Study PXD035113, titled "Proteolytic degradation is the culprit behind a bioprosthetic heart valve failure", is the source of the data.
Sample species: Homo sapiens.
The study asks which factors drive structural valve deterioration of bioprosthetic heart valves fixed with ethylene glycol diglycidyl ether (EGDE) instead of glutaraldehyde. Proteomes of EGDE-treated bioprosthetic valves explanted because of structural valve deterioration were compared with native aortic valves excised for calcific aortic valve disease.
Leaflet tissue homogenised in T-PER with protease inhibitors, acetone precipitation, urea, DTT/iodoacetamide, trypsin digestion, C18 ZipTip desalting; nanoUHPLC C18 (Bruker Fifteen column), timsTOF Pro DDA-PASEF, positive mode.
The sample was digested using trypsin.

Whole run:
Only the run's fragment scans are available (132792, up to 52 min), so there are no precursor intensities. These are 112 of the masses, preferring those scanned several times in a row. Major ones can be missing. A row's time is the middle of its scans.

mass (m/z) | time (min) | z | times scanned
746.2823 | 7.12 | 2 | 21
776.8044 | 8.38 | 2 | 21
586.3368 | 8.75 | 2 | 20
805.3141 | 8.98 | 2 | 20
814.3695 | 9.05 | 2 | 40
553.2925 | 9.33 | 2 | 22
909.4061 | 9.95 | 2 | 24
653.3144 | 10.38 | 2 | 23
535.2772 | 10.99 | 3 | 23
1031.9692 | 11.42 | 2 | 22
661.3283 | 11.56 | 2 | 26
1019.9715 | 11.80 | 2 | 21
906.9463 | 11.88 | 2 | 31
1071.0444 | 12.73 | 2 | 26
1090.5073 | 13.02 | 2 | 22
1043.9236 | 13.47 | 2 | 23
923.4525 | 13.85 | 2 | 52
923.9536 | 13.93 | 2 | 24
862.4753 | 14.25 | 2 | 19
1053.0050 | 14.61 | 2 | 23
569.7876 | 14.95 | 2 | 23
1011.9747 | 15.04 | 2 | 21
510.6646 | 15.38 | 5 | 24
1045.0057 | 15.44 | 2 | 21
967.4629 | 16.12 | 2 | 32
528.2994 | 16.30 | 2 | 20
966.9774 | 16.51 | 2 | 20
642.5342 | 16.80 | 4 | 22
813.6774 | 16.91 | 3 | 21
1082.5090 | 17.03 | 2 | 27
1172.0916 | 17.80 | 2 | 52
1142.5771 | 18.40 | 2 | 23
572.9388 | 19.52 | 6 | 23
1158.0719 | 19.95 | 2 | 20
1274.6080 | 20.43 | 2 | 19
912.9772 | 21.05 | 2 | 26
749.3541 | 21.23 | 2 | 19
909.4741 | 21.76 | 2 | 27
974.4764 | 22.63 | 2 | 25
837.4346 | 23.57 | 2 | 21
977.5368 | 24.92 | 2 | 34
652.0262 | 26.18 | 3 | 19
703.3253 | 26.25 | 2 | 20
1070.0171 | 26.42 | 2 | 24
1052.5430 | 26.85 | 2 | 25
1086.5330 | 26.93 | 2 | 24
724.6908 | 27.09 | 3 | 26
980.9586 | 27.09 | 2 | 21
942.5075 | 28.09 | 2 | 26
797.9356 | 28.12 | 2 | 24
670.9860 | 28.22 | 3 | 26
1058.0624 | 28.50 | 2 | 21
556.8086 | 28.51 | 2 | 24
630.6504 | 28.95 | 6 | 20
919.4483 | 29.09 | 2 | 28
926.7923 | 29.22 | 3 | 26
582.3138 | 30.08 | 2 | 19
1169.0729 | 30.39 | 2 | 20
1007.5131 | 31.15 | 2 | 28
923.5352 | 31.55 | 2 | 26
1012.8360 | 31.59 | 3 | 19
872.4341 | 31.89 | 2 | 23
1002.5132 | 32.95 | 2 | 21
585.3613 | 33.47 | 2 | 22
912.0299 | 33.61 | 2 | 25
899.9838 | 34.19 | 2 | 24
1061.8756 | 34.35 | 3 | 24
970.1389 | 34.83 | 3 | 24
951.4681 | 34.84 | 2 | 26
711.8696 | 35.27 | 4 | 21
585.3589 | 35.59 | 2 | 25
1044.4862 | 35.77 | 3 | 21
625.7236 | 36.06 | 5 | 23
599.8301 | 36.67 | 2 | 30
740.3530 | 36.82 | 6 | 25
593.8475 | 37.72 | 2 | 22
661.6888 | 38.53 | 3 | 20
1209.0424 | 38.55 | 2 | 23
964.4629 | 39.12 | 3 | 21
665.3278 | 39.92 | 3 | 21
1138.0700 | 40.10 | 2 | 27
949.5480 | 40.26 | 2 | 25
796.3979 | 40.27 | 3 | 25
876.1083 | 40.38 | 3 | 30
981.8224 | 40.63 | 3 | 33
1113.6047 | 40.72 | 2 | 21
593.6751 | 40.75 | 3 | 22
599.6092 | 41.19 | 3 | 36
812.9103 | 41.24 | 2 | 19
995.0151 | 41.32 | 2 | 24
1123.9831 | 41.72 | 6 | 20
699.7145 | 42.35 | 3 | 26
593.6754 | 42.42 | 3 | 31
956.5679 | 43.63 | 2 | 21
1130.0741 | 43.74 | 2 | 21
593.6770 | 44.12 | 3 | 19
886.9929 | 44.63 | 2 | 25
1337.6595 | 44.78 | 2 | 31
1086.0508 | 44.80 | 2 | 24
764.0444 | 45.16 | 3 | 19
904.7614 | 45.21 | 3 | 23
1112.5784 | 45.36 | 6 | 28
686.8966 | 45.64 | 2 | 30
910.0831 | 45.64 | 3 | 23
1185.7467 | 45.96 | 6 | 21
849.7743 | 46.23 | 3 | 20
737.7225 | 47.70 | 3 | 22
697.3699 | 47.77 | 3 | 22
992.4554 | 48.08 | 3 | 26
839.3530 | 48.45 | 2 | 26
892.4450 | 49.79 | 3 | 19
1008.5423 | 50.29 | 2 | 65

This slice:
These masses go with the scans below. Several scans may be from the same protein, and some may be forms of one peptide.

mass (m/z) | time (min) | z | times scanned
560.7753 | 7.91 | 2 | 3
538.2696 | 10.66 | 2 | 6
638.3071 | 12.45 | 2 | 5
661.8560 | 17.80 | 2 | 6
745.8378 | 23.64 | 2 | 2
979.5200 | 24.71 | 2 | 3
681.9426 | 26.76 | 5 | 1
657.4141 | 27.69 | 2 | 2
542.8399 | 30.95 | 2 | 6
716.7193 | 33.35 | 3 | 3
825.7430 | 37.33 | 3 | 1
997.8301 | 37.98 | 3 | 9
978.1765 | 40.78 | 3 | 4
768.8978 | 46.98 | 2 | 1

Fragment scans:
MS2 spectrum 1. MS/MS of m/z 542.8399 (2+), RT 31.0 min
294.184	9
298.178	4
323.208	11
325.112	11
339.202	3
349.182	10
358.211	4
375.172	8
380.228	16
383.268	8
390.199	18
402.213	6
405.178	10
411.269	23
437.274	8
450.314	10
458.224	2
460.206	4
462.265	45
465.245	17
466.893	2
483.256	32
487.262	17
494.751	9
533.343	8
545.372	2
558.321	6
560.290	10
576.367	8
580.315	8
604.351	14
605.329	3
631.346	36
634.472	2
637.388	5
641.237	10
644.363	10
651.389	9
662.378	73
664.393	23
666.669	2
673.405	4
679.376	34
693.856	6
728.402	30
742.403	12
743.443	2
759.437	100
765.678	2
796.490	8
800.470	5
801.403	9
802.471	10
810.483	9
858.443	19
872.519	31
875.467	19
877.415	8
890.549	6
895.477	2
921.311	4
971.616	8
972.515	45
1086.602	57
Likeliest peptide: LVLPSLISSR (99%)
Fragment matches: 349.182 y(3) | 462.265 y(4) | 662.378 y(6) | 759.437 y(7) | 380.228 y(7)(2+) | 872.519 y(8) | 558.321 y(5)-NH3 | 644.363 y(6)-H2O | 742.403 y(7)-NH3 | 298.178 LPS internal

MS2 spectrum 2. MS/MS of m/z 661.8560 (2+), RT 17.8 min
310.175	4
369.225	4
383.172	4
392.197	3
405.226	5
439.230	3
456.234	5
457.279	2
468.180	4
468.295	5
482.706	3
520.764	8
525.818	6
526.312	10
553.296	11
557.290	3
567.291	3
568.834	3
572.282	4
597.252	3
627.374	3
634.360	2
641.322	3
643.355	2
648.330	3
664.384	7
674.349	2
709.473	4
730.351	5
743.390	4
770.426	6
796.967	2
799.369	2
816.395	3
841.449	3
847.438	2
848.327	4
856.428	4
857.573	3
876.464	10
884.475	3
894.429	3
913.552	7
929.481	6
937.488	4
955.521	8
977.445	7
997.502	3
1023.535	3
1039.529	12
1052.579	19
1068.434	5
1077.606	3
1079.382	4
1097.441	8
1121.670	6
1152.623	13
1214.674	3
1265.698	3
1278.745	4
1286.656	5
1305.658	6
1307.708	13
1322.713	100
Likeliest peptide: GLIYSHVTAAYK (90%)
Fragment matches: 310.175 y(2) | 876.464 y(8) | 1039.529 y(9) | 1152.623 y(10) | 1265.698 y(11) | 770.426 b(7) | 634.360 y(6)-H2O | 1322.713 parent
Looks chimeric with: DSAHGFLKVPPR, 2+, precursor 662.36. Ions: 369.225 y(3) | 468.295 y(4) | 709.473 y(6) | 1121.670 y(10)

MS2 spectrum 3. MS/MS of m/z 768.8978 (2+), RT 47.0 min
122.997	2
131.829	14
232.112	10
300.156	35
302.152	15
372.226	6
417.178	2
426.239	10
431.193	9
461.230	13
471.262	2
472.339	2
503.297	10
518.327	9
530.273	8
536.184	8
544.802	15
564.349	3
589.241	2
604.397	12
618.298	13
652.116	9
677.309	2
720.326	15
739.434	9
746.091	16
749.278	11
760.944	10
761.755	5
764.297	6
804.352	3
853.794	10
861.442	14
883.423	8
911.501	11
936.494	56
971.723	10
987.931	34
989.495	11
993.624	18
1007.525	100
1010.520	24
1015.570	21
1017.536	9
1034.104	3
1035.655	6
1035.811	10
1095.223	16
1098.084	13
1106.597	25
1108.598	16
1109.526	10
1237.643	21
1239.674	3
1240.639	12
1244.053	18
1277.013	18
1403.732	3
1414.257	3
Likeliest peptide: DLAMVASDMMVLLK (90%)
Fragment matches: 936.494 y(8) | 1007.525 y(9) | 1106.597 y(10) | 1237.643 y(11) | 300.156 b(3) | 431.193 b(4) | 530.273 b(5) | 544.802 y(10)-H2O(2+) | 1403.732 y(13)-H2O | 302.152 AMV internal

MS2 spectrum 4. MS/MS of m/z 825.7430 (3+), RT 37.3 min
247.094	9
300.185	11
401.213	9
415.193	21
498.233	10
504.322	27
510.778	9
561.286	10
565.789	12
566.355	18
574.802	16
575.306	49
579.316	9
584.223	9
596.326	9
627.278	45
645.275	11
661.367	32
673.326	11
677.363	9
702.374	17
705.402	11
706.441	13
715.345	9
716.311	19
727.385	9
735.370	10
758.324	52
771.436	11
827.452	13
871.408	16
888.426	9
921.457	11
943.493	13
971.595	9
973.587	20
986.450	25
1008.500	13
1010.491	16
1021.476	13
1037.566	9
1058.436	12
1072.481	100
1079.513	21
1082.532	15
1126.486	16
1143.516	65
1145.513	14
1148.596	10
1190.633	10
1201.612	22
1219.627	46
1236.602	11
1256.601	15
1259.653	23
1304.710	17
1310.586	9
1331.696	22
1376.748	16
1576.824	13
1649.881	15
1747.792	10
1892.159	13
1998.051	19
Likeliest peptide: IYKVPSTETEALASNLMGM(ox)FEK (90%)
Fragment matches: 627.278 y(5) | 758.324 y(6) | 871.408 y(7) | 1072.481 y(9) | 1143.516 y(10) | 1256.601 y(11) | 986.450 y(18)(2+) | 504.322 b(4) | 1148.596 b(10) | 574.802 b(10)(2+) | 1219.627 b(11) | 702.374 b(13)(2+) | 921.457 y(8)-CH4SO | 1126.486 y(10)-NH3 | 771.436 b(7)-H2O | 565.789 b(10)-H2O(2+) | 1201.612 b(11)-H2O | 645.275 PSTETE internal

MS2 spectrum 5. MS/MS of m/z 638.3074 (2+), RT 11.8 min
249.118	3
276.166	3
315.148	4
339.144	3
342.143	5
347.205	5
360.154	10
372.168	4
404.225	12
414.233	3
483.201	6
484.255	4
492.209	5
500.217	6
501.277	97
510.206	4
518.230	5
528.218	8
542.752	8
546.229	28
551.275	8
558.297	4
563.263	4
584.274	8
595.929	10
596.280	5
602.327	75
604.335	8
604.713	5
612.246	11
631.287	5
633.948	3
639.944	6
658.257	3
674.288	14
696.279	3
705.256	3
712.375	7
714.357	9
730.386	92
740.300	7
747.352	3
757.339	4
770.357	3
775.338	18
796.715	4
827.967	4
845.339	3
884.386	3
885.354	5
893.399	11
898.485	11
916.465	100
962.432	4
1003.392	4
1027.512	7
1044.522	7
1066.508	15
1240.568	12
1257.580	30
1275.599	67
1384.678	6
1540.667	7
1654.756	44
Likeliest peptide: SSGQWQTPGATR (99%)
Fragment matches: 276.166 y(2) | 347.205 y(3) | 404.225 y(4) | 501.277 y(5) | 602.327 y(6) | 730.386 y(7) | 916.465 y(8) | 1044.522 y(9) | 551.275 y(10)(2+) | 360.154 b(4) | 546.229 b(5) | 674.288 b(6) | 775.338 b(7) | 484.255 y(5)-NH3 | 712.375 y(7)-H2O | 342.143 b(4)-H2O | 528.218 b(5)-H2O | 1275.599 parent | 315.148 QW internal | 372.168 GQW internal

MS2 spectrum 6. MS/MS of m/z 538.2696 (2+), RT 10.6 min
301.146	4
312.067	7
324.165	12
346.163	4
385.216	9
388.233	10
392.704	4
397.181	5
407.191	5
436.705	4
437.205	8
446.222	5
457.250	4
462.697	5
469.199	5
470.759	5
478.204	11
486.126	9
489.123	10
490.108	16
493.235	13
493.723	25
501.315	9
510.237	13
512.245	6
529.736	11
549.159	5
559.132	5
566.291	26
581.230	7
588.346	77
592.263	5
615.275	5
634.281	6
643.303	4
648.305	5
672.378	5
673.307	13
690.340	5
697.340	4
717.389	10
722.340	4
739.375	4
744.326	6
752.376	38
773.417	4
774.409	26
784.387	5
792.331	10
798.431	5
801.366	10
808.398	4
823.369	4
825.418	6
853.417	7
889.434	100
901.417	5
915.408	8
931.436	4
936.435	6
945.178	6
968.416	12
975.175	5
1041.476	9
Likeliest peptide: SVHWYQQK (98%)
Fragment matches: 566.291 y(4) | 752.376 y(5) | 889.434 y(6) | 324.165 b(3) | 673.307 b(5) | 801.366 b(6) | 385.216 y(3)-H2O | 436.705 y(6)-NH3(2+) | 478.204 WYQ internal

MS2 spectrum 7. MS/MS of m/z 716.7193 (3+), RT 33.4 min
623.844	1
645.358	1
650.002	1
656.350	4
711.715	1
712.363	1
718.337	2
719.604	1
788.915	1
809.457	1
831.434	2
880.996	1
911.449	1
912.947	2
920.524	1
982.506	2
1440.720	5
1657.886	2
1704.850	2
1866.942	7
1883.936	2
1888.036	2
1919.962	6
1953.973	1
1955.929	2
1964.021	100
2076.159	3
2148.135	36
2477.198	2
Likeliest peptide: ALPGQLKPFETLLSQNQGGK plus a sodium ion in place of a proton (+21.982 Da), site not determined (40%)
Fragment matches: 718.337 y(7) | 831.434 y(8) | 1440.720 y(13) | 1866.942 y(17) | 1964.021 y(18) | 982.506 y(18)(2+) | 2148.135 parent

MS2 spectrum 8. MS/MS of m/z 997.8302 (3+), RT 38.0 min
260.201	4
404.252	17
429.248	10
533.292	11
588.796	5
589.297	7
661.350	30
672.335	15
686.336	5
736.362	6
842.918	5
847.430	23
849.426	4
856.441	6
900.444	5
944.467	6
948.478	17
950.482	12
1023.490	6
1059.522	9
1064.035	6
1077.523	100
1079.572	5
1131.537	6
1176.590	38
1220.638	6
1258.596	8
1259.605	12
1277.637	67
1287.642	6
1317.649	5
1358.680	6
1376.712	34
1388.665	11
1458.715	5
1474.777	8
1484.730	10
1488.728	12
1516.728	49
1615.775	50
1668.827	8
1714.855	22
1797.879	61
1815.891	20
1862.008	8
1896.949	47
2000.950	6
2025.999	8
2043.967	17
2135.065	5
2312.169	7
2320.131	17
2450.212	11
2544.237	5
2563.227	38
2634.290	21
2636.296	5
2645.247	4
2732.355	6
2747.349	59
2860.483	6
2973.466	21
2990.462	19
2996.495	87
Likeliest peptide: MLLADQGQSWKEEVVTVETWQEGSLK (99%)
Fragment matches: 260.201 y(2) | 404.252 y(4) | 533.292 y(5) | 661.350 y(6) | 847.430 y(7) | 948.478 y(8) | 1077.523 y(9) | 1176.590 y(10) | 588.796 y(10)(2+) | 1277.637 y(11) | 1376.712 y(12) | 2135.065 y(18) | 2320.131 y(20) | 2563.227 y(22) | 2634.290 y(23) | 1317.649 y(23)(2+) | 2747.349 y(24) | 2860.483 y(25) | 429.248 b(4) | 672.335 b(6) | 944.467 b(9) | 1516.728 b(13) | 1615.775 b(14) | 1714.855 b(15) | 1815.891 b(16) | 2043.967 b(18) | 2645.247 b(23) | 1059.522 y(9)-H2O | 1259.605 y(11)-H2O | 1358.680 y(12)-H2O | 849.426 b(15)-NH3(2+) | 1797.879 b(16)-H2O | 1896.949 b(17)-H2O | 2025.999 b(18)-H2O | 1064.035 b(19)-H2O(2+)

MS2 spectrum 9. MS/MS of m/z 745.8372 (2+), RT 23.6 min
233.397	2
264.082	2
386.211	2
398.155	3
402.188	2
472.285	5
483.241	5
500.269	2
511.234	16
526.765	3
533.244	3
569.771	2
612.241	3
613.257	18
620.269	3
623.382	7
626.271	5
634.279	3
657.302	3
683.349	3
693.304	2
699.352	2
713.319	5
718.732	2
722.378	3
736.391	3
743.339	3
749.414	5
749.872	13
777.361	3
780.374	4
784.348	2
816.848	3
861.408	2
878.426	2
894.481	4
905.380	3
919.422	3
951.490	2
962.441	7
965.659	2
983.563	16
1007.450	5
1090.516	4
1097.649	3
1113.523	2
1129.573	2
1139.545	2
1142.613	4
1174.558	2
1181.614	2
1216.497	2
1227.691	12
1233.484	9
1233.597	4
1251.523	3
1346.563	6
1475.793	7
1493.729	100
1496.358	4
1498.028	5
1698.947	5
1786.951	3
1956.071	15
Likeliest peptide: no reliable match

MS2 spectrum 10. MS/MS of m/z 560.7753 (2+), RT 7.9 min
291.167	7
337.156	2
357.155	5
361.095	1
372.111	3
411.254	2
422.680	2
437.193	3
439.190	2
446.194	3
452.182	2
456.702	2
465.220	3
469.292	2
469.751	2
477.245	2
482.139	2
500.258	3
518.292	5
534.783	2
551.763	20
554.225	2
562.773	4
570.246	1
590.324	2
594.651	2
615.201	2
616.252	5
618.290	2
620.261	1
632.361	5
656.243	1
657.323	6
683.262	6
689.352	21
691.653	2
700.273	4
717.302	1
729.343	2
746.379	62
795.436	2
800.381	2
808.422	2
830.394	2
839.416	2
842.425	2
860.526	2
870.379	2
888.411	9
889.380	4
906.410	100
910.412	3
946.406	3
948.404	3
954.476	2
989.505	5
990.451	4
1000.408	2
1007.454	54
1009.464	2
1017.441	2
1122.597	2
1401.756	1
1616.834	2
Likeliest peptide: ITC(cam)GGNNIGSK (99%)
Fragment matches: 291.167 y(3) | 518.292 y(5) | 689.352 y(7) | 746.379 y(8) | 906.410 y(9) | 1007.454 y(10) | 717.302 b(7) | 830.394 b(8) | 729.343 y(8)-NH3 | 888.411 y(9)-H2O | 889.380 y(9)-NH3 | 357.155 b(3)-H2O | 700.273 b(7)-NH3 | 870.379 b(9)-NH3 | 551.763 parent-H2O(2+)

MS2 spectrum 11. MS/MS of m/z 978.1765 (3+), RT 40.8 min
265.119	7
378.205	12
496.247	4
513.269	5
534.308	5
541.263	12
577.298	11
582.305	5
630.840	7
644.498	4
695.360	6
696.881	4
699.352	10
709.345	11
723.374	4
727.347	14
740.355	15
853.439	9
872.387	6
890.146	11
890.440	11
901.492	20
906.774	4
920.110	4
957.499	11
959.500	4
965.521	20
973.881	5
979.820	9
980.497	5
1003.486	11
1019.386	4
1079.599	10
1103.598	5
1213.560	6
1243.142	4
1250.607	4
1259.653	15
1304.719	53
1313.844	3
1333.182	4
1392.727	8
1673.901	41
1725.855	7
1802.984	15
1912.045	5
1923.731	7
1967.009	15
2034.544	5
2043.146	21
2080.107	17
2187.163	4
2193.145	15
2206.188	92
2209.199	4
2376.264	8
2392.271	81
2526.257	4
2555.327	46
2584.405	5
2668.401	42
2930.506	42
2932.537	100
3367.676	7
Likeliest peptide: TYLYWYLQKPGQSPQLLIYEVSSR (99%)
Fragment matches: 577.298 y(5) | 740.355 y(6) | 853.439 y(7) | 1079.599 y(9) | 1304.719 y(11) | 1673.901 y(15) | 901.492 y(16)(2+) | 965.521 y(17)(2+) | 2043.146 y(18) | 2206.188 y(19) | 1103.598 y(19)(2+) | 2392.271 y(20) | 2555.327 y(21) | 2668.401 y(22) | 890.146 y(22)(3+) | 265.119 b(2) | 378.205 b(3) | 541.263 b(4) | 727.347 b(5) | 1003.486 b(7) | 1259.653 b(9) | 1725.855 b(14) | 1967.009 b(16) | 2080.107 b(17) | 2193.145 b(18) | 1243.142 b(20)(2+) | 1912.045 y(17)-H2O | 709.345 b(5)-H2O | 872.387 b(6)-H2O | 513.269 a(4) | 699.352 a(5) | 2932.537 parent

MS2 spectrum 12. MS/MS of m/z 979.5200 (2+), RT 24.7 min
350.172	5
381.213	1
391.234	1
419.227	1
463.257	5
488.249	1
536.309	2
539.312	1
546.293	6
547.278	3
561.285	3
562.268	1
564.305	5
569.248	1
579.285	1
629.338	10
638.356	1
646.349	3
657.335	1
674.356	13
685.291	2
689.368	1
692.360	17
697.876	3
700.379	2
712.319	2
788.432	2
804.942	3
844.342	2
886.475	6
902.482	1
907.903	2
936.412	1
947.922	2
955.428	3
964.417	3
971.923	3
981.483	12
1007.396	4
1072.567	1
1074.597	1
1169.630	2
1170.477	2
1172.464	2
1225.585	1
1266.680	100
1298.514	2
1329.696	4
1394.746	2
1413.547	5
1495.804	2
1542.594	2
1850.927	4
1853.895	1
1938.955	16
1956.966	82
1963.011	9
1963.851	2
Likeliest peptide: SYVLTQPPSVSVAPGQTAR (99%)
Fragment matches: 629.338 y(6) | 700.379 y(7) | 1169.630 y(12) | 1266.680 y(13) | 1394.746 y(14) | 697.876 y(14)(2+) | 1495.804 y(15) | 804.942 y(16)(2+) | 350.172 b(3) | 463.257 b(4) | 564.305 b(5) | 692.360 b(6) | 886.475 b(8) | 1072.567 b(10) | 1329.696 b(13) | 689.368 y(14)-NH3(2+) | 546.293 b(5)-H2O | 674.356 b(6)-H2O | 536.309 a(5) | 381.213 PPSV internal

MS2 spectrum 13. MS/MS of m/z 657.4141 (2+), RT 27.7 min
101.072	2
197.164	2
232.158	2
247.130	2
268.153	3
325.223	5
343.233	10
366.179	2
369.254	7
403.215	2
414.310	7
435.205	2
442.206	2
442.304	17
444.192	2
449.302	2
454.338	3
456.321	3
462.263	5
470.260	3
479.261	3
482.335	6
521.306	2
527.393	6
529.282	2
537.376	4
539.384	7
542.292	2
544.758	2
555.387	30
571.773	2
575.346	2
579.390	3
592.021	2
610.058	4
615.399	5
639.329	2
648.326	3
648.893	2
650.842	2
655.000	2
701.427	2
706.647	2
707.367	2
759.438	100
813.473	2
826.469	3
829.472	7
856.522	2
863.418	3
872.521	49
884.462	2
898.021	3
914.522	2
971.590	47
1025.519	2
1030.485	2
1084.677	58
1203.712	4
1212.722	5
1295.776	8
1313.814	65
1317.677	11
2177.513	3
Compared with scan 1, the neutral mass is about 229.15 Da heavier. Shared peaks include that scan's y(4), y(7) and y(8).
Likeliest peptide: TKLVLPSLISSR (99%)
Fragment matches: 462.263 y(4) | 575.346 y(5) | 759.438 y(7) | 872.521 y(8) | 971.590 y(9) | 1084.677 y(10) | 343.233 b(3) | 442.304 b(4) | 555.387 b(5) | 325.223 b(3)-H2O | 537.376 b(5)-H2O | 414.310 a(4) | 527.393 a(5) | 648.893 parent-NH3(2+) | 1313.814 parent | 454.338 KLVL internal

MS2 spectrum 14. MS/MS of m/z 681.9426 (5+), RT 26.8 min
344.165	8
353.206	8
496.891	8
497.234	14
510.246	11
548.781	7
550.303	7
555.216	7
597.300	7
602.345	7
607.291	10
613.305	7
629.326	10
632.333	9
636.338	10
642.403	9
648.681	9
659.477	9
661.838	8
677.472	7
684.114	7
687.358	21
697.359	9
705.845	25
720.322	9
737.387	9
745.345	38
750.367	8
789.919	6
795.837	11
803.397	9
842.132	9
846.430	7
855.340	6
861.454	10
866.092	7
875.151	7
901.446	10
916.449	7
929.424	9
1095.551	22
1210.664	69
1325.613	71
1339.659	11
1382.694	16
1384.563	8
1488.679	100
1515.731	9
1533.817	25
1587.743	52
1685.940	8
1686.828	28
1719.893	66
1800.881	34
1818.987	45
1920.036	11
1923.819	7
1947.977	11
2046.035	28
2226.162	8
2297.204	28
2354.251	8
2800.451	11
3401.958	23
Likeliest peptide: SVHWYQQKPGQAPVLVVYDDSDRPS(-h2o)GIPER (15%) or SVHWYQQKPGQAPVLVVYDDSDRPSGIPE(-h2o)R (10%)
Fragment matches for the leading candidate: 737.387 y(7) | 1095.551 y(10) | 1325.613 y(12) | 1488.679 y(13) | 496.891 y(13)(3+) | 1587.743 y(14) | 1686.828 y(15) | 510.246 b(4) | 929.424 b(7) | 1339.659 b(11) | 705.845 b(12)(2+) | 1719.893 b(15) | 1818.987 b(16) | 597.300 b(10)-H2O(2+)

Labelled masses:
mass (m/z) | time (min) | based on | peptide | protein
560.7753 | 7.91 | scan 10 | ITC(cam)GGNNIGSK | IGLV3-21 (or a close relative)
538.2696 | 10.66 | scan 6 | SVHWYQQK | IGLV3-21
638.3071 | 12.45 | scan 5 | SSGQWQTPGATR | C2
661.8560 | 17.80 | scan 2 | GLIYSHVTAAYK | CYGB
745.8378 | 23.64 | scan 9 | no label | -
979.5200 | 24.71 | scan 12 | SYVLTQPPSVSVAPGQTAR | IGLV3-21
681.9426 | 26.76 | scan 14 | SVHWYQQKPGQAPVLVVYDDSDRPS(-h2o)GIPER (only a guess) | IGLV3-21, if the peptide is right
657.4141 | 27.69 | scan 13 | TKLVLPSLISSR | SELENBP1
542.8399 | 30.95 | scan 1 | LVLPSLISSR | SELENBP1
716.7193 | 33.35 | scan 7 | ALPGQLKPFETLLSQNQGGK + a sodium ion in place of a proton (+21.982 Da) (site open) (only a guess) | GSTP1, if the peptide is right
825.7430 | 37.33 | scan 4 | IYKVPSTETEALASNLMGM(ox)FEK | GDI1
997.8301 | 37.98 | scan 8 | MLLADQGQSWKEEVVTVETWQEGSLK | GSTP1
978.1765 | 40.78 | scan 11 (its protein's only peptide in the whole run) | TYLYWYLQKPGQSPQLLIYEVSSR | IGKV2-29 (rests on one peptide)
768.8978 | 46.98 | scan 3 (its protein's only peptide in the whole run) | DLAMVASDMMVLLK | SCPEP1 (rests on one peptide)

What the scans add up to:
- Scans 1 and 13: 2 peptides of Methanethiol oxidase (SELENBP1, Q13228). These scans cover residues 92-103 of its 472 residues.
- Scans 6, 10 and 12: 3 peptides of Immunoglobulin lambda variable 3-21 (IGLV3-21, P80748). These scans cover residues 20-57 of its 117 residues. 1 of the peptides could also come from a close relative. Scan 14 may belong here too.